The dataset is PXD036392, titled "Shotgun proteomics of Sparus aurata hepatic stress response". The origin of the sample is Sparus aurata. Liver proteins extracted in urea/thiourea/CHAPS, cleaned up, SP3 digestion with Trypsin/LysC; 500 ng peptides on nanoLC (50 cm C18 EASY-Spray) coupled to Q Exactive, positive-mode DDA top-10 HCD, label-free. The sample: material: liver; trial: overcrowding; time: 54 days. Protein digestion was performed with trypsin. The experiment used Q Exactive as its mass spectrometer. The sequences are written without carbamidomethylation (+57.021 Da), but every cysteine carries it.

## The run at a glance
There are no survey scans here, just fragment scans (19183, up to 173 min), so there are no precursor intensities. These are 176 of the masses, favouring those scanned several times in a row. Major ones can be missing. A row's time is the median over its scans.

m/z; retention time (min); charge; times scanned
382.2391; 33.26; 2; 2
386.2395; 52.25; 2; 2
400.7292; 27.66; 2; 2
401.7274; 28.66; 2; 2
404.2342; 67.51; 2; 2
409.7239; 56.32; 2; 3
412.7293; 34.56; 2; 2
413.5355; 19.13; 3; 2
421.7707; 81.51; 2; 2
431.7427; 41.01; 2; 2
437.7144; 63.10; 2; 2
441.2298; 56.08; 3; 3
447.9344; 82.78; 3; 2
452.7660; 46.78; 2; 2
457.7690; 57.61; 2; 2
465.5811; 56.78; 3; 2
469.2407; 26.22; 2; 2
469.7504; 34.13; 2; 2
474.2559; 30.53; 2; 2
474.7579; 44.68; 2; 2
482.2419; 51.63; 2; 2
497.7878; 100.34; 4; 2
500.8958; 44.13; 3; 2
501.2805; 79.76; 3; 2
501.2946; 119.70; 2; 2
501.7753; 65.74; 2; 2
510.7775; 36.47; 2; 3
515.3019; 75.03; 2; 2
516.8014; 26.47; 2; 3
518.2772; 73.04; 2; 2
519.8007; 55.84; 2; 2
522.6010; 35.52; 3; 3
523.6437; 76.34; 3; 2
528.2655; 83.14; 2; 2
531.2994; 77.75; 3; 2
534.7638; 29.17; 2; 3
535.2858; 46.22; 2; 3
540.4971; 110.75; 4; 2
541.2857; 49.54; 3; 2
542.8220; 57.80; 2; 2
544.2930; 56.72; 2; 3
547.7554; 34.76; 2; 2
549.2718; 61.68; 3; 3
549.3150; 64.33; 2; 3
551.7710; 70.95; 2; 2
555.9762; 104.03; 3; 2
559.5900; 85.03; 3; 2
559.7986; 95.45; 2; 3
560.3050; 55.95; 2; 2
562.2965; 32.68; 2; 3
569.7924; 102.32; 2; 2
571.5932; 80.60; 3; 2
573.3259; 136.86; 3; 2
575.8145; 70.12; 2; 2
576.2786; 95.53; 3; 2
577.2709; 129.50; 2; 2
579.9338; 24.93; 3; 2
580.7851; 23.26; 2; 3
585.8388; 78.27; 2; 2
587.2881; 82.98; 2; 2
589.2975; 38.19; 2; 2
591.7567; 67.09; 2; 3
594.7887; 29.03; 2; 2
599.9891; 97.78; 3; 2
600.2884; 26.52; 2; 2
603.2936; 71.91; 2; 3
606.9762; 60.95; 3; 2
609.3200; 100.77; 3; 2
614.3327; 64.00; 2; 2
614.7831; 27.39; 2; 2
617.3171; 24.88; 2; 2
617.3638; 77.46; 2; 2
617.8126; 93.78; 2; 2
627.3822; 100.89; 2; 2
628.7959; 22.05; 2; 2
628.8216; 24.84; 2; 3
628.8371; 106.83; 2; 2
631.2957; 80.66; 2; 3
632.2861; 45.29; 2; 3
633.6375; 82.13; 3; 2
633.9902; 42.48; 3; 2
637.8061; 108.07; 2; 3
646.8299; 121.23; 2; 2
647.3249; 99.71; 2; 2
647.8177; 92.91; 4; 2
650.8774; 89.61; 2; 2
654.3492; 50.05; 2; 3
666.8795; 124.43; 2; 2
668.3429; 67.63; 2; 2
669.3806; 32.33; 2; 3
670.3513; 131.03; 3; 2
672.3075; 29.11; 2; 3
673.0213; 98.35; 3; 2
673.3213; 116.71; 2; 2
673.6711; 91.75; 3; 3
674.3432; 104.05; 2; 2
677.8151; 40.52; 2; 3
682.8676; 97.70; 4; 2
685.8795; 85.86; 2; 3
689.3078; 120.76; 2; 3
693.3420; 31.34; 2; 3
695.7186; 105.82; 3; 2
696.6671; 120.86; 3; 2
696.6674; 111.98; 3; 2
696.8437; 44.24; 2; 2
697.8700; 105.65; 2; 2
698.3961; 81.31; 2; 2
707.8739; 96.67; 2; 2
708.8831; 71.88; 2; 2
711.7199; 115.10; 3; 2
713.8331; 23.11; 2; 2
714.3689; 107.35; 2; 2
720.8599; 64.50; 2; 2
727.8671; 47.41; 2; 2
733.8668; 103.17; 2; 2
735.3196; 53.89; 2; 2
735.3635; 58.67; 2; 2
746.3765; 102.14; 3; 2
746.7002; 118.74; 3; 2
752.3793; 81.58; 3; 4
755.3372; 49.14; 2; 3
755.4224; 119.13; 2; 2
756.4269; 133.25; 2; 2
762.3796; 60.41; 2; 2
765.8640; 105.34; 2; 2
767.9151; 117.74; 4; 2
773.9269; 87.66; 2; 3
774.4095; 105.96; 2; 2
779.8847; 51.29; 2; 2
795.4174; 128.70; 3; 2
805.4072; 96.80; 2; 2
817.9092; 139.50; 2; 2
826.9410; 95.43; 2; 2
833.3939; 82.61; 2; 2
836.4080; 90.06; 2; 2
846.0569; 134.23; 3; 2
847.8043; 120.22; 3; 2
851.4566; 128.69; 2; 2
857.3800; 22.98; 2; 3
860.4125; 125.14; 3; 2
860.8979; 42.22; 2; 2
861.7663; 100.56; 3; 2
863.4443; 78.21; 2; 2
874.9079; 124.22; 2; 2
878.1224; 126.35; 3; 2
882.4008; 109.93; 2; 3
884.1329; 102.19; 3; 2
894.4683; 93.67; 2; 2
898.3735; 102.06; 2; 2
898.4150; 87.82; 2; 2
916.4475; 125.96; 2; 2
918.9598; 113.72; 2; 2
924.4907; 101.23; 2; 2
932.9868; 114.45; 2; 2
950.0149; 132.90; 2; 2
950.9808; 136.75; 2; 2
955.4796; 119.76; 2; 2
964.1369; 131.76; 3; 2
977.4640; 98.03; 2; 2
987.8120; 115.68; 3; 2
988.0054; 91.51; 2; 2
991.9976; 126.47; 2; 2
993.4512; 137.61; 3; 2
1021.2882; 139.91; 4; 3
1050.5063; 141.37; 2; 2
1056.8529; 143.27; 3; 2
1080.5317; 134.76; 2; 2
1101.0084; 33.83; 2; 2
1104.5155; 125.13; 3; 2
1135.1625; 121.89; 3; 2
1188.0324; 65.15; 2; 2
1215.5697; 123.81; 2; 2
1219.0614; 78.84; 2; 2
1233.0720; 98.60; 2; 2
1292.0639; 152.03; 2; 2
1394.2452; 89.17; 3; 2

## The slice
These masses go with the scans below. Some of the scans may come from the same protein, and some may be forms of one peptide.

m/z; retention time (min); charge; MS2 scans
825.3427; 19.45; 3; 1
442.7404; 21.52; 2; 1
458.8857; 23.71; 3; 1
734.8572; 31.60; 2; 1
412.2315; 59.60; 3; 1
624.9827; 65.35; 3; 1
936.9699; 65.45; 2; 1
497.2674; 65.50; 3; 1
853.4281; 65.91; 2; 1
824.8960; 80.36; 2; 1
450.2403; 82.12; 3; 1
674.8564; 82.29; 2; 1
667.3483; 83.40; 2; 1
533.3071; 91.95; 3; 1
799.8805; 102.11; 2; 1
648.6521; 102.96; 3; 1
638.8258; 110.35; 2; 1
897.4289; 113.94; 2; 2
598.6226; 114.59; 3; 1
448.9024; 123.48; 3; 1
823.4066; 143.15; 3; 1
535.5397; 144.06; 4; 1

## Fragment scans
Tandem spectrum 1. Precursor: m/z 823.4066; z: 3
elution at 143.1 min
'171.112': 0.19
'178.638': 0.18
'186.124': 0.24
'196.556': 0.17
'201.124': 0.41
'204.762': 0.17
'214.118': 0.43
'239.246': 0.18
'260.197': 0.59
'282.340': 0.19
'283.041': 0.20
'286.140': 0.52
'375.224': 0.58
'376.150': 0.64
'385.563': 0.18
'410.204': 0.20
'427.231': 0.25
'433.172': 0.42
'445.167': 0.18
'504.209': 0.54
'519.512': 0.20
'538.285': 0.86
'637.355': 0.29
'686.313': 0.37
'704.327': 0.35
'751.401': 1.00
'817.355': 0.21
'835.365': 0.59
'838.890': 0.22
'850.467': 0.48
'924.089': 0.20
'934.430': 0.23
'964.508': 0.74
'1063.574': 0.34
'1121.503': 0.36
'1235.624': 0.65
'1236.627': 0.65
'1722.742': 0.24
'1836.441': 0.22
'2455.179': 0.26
Marked peaks:
171.112 int VA
186.124 int VN-CO
201.124 int SI
214.118 int VN
260.197 y2
286.140 int VAD
375.224 y3
376.150 int PYD
427.231 int VNVN
433.172 int GPYD
504.209 b5
538.285 y4
637.355 y5
686.313 b7-H2O
704.327 b7
751.401 y6
817.355 b8-H2O
835.365 b8
850.467 y7
934.430 b9
964.508 y8
1063.574 y9
1235.624 y11
1236.627 y11 13C
Top hit: AGPYDSIMVADIGDVNVNVYDLK
Certainty: 99%
Protein: Agmatinase (putative) (AGMAT, A0A671TGI2)

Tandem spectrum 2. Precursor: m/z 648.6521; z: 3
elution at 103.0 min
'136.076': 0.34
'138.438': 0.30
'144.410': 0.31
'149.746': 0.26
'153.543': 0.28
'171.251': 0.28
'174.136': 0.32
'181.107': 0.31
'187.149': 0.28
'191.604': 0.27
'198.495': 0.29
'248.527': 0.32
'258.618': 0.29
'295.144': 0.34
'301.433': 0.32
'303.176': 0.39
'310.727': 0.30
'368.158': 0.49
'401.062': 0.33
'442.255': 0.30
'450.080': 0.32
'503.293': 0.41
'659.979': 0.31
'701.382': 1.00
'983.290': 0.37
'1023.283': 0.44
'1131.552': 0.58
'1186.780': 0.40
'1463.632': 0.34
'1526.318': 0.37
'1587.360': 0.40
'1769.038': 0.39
Marked peaks:
136.076 immonium Y
295.144 b2
303.176 y3
503.293 y5
1131.552 y11
Top hit: FFNQLYGGVDYHSLAGR
Certainty: 90%
Protein: Cysteine sulfinic acid decarboxylase (CSAD, A0A671X7D9)

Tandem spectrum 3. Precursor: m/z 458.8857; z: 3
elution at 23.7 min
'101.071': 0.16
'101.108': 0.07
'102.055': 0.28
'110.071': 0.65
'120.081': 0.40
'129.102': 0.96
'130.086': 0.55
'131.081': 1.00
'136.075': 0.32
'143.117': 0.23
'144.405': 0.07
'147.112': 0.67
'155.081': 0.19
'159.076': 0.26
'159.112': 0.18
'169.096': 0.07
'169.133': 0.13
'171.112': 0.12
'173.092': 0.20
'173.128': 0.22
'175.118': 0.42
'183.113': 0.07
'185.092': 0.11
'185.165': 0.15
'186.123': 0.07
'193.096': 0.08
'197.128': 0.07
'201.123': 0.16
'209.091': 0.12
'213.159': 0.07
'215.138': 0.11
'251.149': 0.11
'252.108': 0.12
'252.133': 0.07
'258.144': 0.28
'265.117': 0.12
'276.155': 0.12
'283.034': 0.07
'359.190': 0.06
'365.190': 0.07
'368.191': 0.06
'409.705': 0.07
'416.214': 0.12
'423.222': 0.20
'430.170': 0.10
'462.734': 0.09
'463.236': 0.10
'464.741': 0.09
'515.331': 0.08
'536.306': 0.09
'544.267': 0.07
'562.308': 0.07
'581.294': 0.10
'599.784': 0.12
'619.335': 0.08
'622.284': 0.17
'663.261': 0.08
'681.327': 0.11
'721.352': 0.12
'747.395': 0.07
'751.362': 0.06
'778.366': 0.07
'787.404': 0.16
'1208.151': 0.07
Marked peaks:
101.108 immonium K
102.055 immonium E
110.071 immonium H
120.081 immonium F
129.102 y1-H2O
130.086 y1-NH3
131.081 a2
136.075 immonium Y
147.112 y1
159.076 b2
251.149 int HI
252.108 int HN
258.144 y2-H2O
276.155 y2
365.190 int NHI
423.222 y3
430.170 int EYH
462.734 y7++
463.236 y7++ 13C
536.306 y4
544.267 y8++
599.784 y9-H2O++
787.404 y6
Top hit: SAEYHNHIFEK
Certainty: 99%
Protein: 14 kDa phosphohistidine phosphatase (si:dkey-51e6.1, A0A671VGF9)

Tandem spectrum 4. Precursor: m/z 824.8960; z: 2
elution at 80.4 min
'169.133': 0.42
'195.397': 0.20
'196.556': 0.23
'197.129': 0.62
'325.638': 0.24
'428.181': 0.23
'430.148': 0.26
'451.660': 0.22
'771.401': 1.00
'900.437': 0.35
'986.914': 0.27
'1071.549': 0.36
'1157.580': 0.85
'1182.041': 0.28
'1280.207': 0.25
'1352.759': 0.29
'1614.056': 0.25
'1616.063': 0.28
Marked peaks:
771.401 y6
900.437 y7
1157.580 y10
Top hit: SSMSVSGLEPELQER
Certainty: 60%
Protein: Sideroflexin-3 (SFXN3, A0A671YSX9), if the peptide is right

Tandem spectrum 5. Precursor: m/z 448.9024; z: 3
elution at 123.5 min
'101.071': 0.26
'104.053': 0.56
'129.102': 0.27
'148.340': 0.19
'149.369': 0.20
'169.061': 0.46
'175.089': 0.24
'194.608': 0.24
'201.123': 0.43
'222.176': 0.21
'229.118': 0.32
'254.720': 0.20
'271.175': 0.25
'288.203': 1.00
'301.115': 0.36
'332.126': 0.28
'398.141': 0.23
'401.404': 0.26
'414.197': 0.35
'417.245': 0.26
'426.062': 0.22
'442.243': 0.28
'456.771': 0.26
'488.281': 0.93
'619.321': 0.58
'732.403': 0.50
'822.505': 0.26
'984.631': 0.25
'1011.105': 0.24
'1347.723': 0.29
Marked peaks:
101.071 immonium Q
104.053 immonium M
169.061 b2-NH3
201.123 int DL-CO
229.118 int DL
271.175 y2-NH3
288.203 y2
301.115 b3
332.126 int MAE
414.197 b4
417.245 y3
488.281 y4
619.321 y5
732.403 y6
Top hit: GQDLAQLMAEIR
Certainty: 99%
Protein: Keratin 18a, tandem duplicate 1 (LOC115585319, A0A671U6B7) (or a close relative)

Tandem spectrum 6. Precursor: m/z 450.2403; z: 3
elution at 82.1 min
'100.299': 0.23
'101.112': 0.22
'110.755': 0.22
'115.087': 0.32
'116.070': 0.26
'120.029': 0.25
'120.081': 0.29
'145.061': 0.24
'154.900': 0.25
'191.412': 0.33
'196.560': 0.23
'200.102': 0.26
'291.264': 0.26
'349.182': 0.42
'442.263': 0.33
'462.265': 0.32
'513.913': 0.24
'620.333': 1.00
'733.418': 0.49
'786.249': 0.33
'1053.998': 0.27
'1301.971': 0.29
Marked peaks:
115.087 a2
200.102 b3
349.182 y3
462.265 y4
620.333 y6
733.418 y7
Top hit: AAGSSELLASLSSR
Certainty: 90%
Protein: Probable imidazolonepropionase (AMDHD1, A0A671WWB4)

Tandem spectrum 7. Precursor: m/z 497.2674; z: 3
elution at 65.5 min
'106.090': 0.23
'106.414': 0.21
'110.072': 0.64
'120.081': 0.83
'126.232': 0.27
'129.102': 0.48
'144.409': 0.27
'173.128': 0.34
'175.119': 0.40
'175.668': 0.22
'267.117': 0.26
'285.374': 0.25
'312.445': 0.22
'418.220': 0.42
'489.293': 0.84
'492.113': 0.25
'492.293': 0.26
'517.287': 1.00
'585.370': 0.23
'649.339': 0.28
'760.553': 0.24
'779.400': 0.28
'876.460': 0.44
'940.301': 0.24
Marked peaks:
120.081 immonium F
175.119 y1
418.220 b3
489.293 a4
492.293 y4
517.287 b4
649.339 b12-H2O++
779.400 y7
876.460 y8
Top hit: RFNVPPSAEFVAR
Certainty: 99%
Protein: Agmatinase (putative) (AGMAT, A0A671TGI2)

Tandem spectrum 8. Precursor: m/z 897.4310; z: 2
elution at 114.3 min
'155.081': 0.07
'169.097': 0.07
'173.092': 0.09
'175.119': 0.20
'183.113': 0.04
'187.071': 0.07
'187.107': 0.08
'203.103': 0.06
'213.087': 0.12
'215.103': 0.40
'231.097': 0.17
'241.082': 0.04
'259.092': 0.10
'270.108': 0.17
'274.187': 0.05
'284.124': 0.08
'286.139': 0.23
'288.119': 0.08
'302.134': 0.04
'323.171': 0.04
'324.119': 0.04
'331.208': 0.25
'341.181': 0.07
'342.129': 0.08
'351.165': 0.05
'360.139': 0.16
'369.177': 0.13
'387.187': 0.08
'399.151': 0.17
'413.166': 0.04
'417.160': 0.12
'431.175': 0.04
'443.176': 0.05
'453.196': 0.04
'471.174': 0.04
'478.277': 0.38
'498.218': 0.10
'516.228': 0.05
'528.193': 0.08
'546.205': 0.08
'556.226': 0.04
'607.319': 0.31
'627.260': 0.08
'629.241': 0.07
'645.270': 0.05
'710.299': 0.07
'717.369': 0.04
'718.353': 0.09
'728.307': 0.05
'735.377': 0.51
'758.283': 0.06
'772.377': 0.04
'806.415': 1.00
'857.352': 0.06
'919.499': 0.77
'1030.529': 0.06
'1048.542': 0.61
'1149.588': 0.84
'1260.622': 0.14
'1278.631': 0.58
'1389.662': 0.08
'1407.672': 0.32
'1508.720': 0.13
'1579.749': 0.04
Marked peaks:
155.081 int AT-H2O
173.092 int AT
175.119 y1
187.071 int DA
187.107 a2
203.103 int TE-CO
213.087 int TE-H2O
215.103 b2
231.097 int TE
241.082 int EE-H2O
259.092 int EE
270.108 int DAT-H2O
274.187 y2
284.124 int ATE-H2O
286.139 b3
288.119 int DAT
302.134 int ATE
331.208 y3
342.129 int TEE-H2O
360.139 int TEE
369.177 b4-H2O
387.187 b4
417.160 int DATE
431.175 int ATEE
478.277 y4
498.218 b5-H2O
516.228 b5
607.319 y5
627.260 b6-H2O
645.270 b6
717.369 y6-H2O
718.353 y6-NH3
728.307 b7-H2O
735.377 y6
806.415 y7
857.352 b8-H2O
919.499 y8
1030.529 y9-H2O
1048.542 y9
1149.588 y10
1260.622 y11-H2O
1278.631 y11
1389.662 y12-H2O
1407.672 y12
1508.720 y13
1579.749 y14
Top hit: VDATEETELAQEFGVR
Certainty: 99%
Protein: Protein disulfide-isomerase (P4HB, A0A671TLY7)

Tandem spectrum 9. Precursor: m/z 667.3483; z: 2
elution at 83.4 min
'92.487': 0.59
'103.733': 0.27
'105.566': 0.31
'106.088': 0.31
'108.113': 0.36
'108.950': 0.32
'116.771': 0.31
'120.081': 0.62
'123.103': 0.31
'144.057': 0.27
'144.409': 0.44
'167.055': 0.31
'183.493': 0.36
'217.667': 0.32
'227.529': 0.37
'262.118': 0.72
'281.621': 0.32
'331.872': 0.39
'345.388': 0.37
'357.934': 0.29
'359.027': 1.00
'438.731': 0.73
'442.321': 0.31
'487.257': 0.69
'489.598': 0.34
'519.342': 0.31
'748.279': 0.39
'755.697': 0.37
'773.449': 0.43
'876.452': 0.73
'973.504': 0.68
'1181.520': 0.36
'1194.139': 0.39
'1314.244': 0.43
Marked peaks:
120.081 immonium F
262.118 b2
438.731 y8++
487.257 y9++
876.452 y8
973.504 y9
Top hit: FNVPPSAEFVAR
Certainty: 90%
Protein: Agmatinase (putative) (AGMAT, A0A671TGI2)

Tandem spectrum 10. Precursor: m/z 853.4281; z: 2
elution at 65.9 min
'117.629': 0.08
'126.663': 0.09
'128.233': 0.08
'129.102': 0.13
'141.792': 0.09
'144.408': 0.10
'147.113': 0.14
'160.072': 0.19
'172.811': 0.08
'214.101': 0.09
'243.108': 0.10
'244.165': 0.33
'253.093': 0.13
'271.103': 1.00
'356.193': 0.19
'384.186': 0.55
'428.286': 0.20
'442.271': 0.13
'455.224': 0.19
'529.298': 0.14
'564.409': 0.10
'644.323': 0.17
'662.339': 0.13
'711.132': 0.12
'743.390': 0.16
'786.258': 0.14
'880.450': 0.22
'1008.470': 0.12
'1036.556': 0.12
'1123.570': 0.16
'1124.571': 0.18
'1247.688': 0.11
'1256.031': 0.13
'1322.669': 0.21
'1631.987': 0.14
Marked peaks:
129.102 y1-H2O
147.113 y1
243.108 a2
244.165 y2
253.093 b2-H2O
271.103 b2
356.193 a3
384.186 b3
455.224 b4
529.298 y5
644.323 y6
743.390 y7
880.450 y8
1123.570 y11
1124.571 y11 13C
1322.669 y13
Top hit: [Formyl]-NQIAQSGVHVDVDAPK
Certainty: 90%
Protein: Keratin 18a, tandem duplicate 1 (LOC115585319, A0A671U6B7) (or a close relative)

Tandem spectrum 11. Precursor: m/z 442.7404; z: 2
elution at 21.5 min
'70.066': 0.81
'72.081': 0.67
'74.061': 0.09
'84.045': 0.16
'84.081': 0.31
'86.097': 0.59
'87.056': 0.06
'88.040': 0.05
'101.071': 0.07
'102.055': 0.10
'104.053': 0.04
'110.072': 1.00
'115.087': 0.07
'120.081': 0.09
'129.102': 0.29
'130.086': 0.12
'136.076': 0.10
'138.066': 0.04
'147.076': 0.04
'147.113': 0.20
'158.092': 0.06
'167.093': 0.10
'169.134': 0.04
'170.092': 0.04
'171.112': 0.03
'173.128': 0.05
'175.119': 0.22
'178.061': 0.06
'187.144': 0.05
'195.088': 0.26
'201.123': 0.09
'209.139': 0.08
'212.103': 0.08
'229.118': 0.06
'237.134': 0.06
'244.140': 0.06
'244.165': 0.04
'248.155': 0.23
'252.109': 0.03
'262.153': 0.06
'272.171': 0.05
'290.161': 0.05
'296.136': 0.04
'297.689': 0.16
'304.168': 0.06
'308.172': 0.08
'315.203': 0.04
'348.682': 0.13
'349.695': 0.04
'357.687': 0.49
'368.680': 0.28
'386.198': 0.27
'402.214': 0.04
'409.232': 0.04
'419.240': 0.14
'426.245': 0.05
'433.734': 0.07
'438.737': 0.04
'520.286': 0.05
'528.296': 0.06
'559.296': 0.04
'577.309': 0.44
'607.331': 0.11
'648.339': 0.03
Marked peaks:
70.066 immonium P
74.061 immonium T
86.097 immonium L/I
110.072 immonium H
120.081 immonium F
158.092 y1-NH3
167.093 int GH-CO
171.112 b2
175.119 y1
195.088 int GH
252.109 int GHG
290.161 b3-H2O
296.136 int HGT
308.172 b3
348.682 y6-H2O++
357.687 y6++
386.198 y7++
402.214 y3-NH3
419.240 y3
433.734 parent-H2O++
520.286 y4
559.296 y5-H2O
577.309 y5
Top hit: IGHGTPFR
Certainty: 99%
Protein: Agmatinase (putative) (AGMAT, A0A671TGI2)

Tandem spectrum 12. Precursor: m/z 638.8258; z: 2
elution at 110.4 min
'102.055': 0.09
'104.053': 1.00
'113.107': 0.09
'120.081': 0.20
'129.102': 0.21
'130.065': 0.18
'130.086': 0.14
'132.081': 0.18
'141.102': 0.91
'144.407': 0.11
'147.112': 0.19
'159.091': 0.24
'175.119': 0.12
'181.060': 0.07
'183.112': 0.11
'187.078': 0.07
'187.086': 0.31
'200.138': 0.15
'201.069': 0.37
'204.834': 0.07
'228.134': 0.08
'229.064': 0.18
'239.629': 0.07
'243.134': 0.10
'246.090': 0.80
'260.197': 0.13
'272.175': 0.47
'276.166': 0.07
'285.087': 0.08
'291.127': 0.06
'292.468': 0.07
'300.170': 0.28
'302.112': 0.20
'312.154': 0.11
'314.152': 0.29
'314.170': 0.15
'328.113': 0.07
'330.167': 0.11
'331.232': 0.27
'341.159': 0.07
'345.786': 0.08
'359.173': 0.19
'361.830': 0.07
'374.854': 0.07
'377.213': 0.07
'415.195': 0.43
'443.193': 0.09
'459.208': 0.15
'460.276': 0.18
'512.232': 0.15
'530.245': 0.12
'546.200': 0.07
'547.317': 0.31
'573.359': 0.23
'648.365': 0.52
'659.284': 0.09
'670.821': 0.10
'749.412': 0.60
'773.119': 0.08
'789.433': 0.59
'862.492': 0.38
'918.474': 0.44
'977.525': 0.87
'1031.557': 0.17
Marked peaks:
102.055 immonium E
104.053 immonium M
129.102 y1-H2O
130.086 y1-NH3
147.112 y1
229.064 b2-NH3
246.090 b2
260.197 y2
312.154 int LES-H2O
314.170 int IEA
330.167 int LES
331.232 y3
341.159 b3-H2O
359.173 b3
459.208 int LESE
460.276 y4
573.359 y5
789.433 y7
918.474 y8
1031.557 y9
Top hit: MNLESEIEALK
Certainty: 99%
Protein: Keratin 18a, tandem duplicate 1 (LOC115585319, A0A671U6B7) (or a close relative)
Likely also present: LWDLTTGLTTR (2+, m/z 638.85): y1 175.119, y2 276.166, b2 300.170, y3 377.213, b3 415.195, y5 547.317, y6 648.365, y7 749.412, y8 862.492, y9 977.525

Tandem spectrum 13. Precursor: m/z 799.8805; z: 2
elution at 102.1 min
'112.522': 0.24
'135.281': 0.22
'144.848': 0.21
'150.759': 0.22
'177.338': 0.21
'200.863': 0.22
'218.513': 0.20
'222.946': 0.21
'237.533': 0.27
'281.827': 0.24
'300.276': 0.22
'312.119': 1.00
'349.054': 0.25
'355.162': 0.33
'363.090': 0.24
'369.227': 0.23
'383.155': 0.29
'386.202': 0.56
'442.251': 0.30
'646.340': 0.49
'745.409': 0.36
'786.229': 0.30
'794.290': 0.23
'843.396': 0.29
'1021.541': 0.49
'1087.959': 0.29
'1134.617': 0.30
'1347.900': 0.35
Marked peaks:
312.119 b3
355.162 a4
383.155 b4
386.202 y3-H2O
646.340 y5
745.409 y6
Top hit: [Gln->pyro-Glu]-QEAAENDIVELEQK
Certainty: 90%
Protein: Ribosome binding protein 1a (RRBP1, A0A671YV38)

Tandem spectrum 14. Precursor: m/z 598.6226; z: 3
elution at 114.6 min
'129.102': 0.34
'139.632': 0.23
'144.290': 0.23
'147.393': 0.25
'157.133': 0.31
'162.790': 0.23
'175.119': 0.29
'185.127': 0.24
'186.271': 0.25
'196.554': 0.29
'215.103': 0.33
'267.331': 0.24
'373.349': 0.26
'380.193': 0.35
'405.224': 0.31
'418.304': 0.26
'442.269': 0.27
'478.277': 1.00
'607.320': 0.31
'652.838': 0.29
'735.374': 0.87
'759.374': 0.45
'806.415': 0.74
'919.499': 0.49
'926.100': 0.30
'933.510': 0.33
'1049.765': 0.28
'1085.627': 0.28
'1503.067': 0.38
Same neutral mass as scan 8, in a different charge state and at about the same time. Recurring here: that scan's b2, y1, y4, y5, y6, y7 and y8.
Marked peaks:
175.119 y1
215.103 b2
478.277 y4
607.320 y5
735.374 y6
806.415 y7
919.499 y8
Top hit: VDATEETELAQEFGVR
Certainty: 90%
Protein: Protein disulfide-isomerase (P4HB, A0A671TLY7)

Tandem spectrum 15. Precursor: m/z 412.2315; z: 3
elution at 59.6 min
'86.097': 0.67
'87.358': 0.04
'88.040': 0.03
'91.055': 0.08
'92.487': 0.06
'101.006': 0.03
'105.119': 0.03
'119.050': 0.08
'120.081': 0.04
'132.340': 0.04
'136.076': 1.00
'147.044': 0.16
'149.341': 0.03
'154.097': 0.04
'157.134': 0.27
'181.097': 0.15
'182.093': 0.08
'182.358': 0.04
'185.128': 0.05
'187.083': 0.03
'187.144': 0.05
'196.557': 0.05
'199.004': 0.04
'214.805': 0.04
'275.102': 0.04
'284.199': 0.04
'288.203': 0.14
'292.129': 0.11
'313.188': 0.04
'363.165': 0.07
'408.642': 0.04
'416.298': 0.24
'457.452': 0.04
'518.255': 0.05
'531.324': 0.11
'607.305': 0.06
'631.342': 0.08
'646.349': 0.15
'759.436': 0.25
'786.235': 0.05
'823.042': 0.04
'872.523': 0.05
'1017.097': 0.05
Marked peaks:
86.097 immonium L/I
88.040 immonium D
136.076 immonium Y
157.134 int AI-CO
185.128 int AI
275.102 b2-NH3
292.129 b2
313.188 int QAI
363.165 b3
416.298 y3
531.324 y4
646.349 y5
759.436 y6
872.523 y7
Top hit: YQAILDDLRK
Certainty: 99%
Protein: Keratin 18a, tandem duplicate 1 (LOC115585319, A0A671U6B7) (or a close relative)

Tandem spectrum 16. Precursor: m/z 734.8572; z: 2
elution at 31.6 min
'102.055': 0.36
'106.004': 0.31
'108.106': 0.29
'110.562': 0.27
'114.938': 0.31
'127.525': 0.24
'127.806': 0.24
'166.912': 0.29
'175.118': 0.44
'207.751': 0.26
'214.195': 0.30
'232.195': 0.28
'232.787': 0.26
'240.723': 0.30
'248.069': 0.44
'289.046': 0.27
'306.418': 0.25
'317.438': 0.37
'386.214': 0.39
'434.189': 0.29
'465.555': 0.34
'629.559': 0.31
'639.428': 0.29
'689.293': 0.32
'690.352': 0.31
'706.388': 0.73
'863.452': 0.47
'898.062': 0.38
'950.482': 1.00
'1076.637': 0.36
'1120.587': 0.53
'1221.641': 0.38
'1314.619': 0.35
Marked peaks:
175.118 y1
248.069 b2
386.214 y3-H2O
689.293 b7-H2O
863.452 y8
950.482 y9
1120.587 y11
1221.641 y12
Top hit: SCTGLSTSTVATQR
Certainty: 90%
Protein: Pleckstrin homology domain containing, family A member 7a (PLEKHA7, A0A671YFQ1)

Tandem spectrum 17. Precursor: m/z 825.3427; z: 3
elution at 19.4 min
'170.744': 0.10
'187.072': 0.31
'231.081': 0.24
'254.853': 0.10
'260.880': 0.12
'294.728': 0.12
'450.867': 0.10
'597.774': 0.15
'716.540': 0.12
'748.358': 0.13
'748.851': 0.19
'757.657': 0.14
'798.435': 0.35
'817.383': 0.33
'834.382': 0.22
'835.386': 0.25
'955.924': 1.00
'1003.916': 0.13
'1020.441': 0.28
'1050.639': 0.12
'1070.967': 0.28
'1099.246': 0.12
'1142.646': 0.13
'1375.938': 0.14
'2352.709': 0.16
Marked peaks:
187.072 b2
748.358 y14++
798.435 y7
834.382 y16++
955.924 y19++
1020.441 y20++
1070.967 y21++
Top hit: GEM[Oxidation]TEGGEGDENQGGPDQGNRPAR
Certainty: 90%
Protein: a variant or close relative of Y box binding protein 1 (YBX1, A0A671TKV3)

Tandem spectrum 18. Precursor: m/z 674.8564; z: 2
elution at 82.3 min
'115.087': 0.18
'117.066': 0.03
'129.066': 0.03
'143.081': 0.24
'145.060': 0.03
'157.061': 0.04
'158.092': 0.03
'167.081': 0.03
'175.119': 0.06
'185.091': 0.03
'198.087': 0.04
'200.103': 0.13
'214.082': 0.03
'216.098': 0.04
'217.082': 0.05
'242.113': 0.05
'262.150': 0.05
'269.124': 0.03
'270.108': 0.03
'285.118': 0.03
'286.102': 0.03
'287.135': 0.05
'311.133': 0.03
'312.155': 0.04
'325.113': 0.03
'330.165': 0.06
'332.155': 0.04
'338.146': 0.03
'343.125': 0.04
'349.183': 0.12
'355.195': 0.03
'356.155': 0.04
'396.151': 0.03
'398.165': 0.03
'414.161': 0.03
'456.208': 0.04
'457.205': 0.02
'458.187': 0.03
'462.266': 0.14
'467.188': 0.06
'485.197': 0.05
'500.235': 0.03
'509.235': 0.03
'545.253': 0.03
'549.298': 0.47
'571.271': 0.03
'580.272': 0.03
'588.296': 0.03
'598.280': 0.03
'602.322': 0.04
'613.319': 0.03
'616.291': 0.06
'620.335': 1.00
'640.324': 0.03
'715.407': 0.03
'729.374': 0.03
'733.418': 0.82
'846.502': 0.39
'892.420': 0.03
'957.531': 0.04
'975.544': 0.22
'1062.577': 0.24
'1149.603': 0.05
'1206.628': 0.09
The same neutral mass as scan 6, in a different charge state and at about the same time. Shared peaks include scan 6's b3, y3, y4, y6 and y7.
Marked peaks:
115.087 a2
117.066 int GS-CO
129.066 int AG
143.081 b2
145.060 int GS
158.092 y1-NH3
175.119 y1
198.087 int AGS-H2O
200.103 b3
216.098 int AGS
217.082 int SE
262.150 y2
269.124 b4-H2O
287.135 b4
312.155 int SEL-H2O
330.165 int SEL
332.155 y3-NH3
349.183 y3
356.155 b5-H2O
462.266 y4
485.197 b6-H2O
549.298 y5
588.296 a7
598.280 b7-H2O
602.322 y6-H2O
616.291 b7
620.335 y6
715.407 y7-H2O
729.374 b8
733.418 y7
846.502 y8
957.531 y9-H2O
975.544 y9
1062.577 y10
1149.603 y11
1206.628 y12
Top hit: AAGSSELLASLSSR
Certainty: 99%
Protein: Probable imidazolonepropionase (AMDHD1, A0A671WWB4)

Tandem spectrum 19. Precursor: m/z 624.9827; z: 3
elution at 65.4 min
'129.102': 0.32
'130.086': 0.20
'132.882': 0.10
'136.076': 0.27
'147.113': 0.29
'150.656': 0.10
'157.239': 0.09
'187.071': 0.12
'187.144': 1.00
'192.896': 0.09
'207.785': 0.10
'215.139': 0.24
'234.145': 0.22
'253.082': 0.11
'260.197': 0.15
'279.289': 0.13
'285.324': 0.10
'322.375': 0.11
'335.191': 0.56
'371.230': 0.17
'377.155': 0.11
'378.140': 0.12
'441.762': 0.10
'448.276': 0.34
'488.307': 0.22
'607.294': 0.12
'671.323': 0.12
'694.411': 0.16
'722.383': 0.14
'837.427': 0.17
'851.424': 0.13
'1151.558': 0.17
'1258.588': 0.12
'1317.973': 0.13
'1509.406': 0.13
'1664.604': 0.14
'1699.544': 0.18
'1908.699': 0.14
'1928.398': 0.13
Marked peaks:
129.102 y1-H2O
130.086 y1-NH3
136.076 immonium Y
147.113 y1
187.071 int EG
187.144 a2
215.139 b2
260.197 y2
371.230 y3-H2O
488.307 y4
722.383 b6
837.427 y7
851.424 b7
1151.558 y10
Top hit: TLQEHLEGQGEYVELK
Certainty: 90%
Protein: Ribosome binding protein 1a (RRBP1, A0A671YV38)

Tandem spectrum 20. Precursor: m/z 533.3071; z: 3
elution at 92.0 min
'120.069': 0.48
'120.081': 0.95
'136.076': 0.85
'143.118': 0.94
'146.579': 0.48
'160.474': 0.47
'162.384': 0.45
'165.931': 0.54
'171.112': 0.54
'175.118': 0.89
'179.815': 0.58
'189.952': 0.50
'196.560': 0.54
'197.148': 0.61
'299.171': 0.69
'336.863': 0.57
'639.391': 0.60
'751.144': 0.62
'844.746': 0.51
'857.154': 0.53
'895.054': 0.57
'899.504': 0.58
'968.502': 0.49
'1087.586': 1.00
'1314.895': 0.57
Marked peaks:
136.076 immonium Y
143.118 a2
171.112 b2
175.118 y1
299.171 b3
639.391 y5
899.504 y7
1087.586 y9
Top hit: GIQIVTSPYTIHLR
Certainty: 90%
Protein: Complement C3-like (LOC115576905, A0A671YCL8)

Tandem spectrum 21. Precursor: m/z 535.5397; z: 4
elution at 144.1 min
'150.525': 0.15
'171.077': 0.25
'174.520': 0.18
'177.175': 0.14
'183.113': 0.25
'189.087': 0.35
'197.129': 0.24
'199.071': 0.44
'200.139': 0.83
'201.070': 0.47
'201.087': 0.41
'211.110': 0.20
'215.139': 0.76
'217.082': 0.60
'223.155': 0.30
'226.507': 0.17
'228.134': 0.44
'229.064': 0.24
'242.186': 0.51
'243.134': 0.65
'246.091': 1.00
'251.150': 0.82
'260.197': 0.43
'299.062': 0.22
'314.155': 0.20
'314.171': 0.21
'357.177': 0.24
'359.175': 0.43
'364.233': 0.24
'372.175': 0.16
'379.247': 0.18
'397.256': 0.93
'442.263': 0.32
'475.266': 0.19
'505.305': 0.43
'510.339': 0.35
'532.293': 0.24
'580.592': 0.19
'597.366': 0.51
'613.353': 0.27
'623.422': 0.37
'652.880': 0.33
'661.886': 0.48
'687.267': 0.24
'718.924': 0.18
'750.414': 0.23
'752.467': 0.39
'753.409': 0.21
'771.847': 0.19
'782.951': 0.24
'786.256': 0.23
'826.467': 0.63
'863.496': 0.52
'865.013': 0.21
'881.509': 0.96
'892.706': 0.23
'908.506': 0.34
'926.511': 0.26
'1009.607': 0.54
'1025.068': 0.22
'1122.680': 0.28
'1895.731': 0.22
Relative to scan 12, the neutral mass is about 862.49 Da heavier. Shared peaks include that scan's b2, b3 and y2. Moved by the same mass: scan 12's y1 to 1009.607 (y8 here).
Marked peaks:
189.087 int ES-CO
199.071 int ES-H2O
200.139 int NL-CO
201.087 int EA
215.139 int LE-CO
217.082 int ES
223.155 int IH-CO
228.134 int NL
229.064 b2-NH3
242.186 y2-H2O
243.134 int LE
246.091 b2
251.150 int IH
260.197 y2
314.171 int IEA
357.177 int NLE
359.175 b3
364.233 int LIH
372.175 int EIE
379.247 y3-H2O
397.256 y3
442.263 int EALK
505.305 y8++
510.339 y4
597.366 y10++
623.422 y5
652.880 y11-H2O++
661.886 y11++
687.267 b6-NH3
752.467 y6
782.951 y13++
826.467 y14++
863.496 y7-H2O
881.509 y7
1009.607 y8
1122.680 y9
Top hit: MNLESEIEALKEELIHLK
Certainty: 99%
Protein: Keratin 18a, tandem duplicate 1 (LOC115585319, A0A671U6B7) (or a close relative)

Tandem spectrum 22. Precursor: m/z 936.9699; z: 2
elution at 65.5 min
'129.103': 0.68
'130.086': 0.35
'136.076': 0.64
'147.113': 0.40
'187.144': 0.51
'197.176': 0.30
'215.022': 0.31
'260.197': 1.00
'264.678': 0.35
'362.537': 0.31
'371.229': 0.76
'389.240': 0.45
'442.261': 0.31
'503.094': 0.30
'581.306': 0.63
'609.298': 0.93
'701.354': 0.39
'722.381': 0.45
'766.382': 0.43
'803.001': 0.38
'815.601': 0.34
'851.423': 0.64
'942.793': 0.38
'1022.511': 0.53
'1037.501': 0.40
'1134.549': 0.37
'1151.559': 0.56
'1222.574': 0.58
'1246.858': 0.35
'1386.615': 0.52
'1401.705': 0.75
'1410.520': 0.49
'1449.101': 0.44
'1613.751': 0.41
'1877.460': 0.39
The same neutral mass as scan 19, in a different charge state and at about the same time. Recurring here: that scan's b6, b7, y1, y2 and y10.
Marked peaks:
129.103 y1-H2O
130.086 y1-NH3
136.076 immonium Y
147.113 y1
187.144 a2
260.197 y2
371.229 y3-H2O
389.240 y3
581.306 a5
609.298 b5
701.354 y12++
722.381 b6
851.423 b7
1022.511 y9
1151.559 y10
1222.574 b11
1401.705 y12
1613.751 b14
Top hit: TLQEHLEGQGEYVELK
Certainty: 99%
Protein: Ribosome binding protein 1a (RRBP1, A0A671YV38)

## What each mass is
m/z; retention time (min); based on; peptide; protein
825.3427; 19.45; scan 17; GEM[Oxidation]TEGGEGDENQGGPDQGNRPAR; a variant or close relative of YBX1
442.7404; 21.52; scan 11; IGHGTPFR; AGMAT
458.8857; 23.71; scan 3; SAEYHNHIFEK; si:dkey-51e6.1
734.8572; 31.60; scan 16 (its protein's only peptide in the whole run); SCTGLSTSTVATQR; PLEKHA7 (rests on one peptide)
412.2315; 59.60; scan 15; YQAILDDLRK; Keratin 18a, tandem duplicate 1 (A0A671U6B7) (or a close relative)
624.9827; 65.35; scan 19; TLQEHLEGQGEYVELK; RRBP1
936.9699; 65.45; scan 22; TLQEHLEGQGEYVELK; RRBP1
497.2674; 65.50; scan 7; RFNVPPSAEFVAR; AGMAT
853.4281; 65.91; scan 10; [Formyl]-NQIAQSGVHVDVDAPK; Keratin 18a, tandem duplicate 1 (A0A671U6B7) (or a close relative)
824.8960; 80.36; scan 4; SSMSVSGLEPELQER (uncertain); SFXN3, if the peptide is right
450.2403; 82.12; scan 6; AAGSSELLASLSSR; AMDHD1
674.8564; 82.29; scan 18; AAGSSELLASLSSR; AMDHD1
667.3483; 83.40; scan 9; FNVPPSAEFVAR; AGMAT
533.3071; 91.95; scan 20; GIQIVTSPYTIHLR; Complement C3-like (A0A671YCL8)
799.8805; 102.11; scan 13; [Gln->pyro-Glu]-QEAAENDIVELEQK; RRBP1
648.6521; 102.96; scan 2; FFNQLYGGVDYHSLAGR; CSAD
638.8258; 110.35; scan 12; MNLESEIEALK; Keratin 18a, tandem duplicate 1 (A0A671U6B7) (or a close relative)
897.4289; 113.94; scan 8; VDATEETELAQEFGVR; P4HB
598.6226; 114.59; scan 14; VDATEETELAQEFGVR; P4HB
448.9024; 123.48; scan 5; GQDLAQLMAEIR; Keratin 18a, tandem duplicate 1 (A0A671U6B7) (or a close relative)
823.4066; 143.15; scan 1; AGPYDSIMVADIGDVNVNVYDLK; AGMAT
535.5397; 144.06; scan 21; MNLESEIEALKEELIHLK; Keratin 18a, tandem duplicate 1 (A0A671U6B7) (or a close relative)

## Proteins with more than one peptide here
- Scans 1, 7, 9 and 11: 4 peptides of Agmatinase (putative) (AGMAT, A0A671TGI2). These scans cover residues 46-58, 119-141 and 205-212 of its 358 residues.
- Scans 5, 10, 12, 15 and 21: 5 peptides of Keratin 18a, tandem duplicate 1 (LOC115585319, A0A671U6B7). These scans cover residues 130-139, 198-215 and 227-254 of its 427 residues.
- Scans 13, 19 and 22: 2 peptides of Ribosome binding protein 1a (RRBP1, A0A671YV38). These scans cover residues 669-682 and 1072-1087 of its 1092 residues.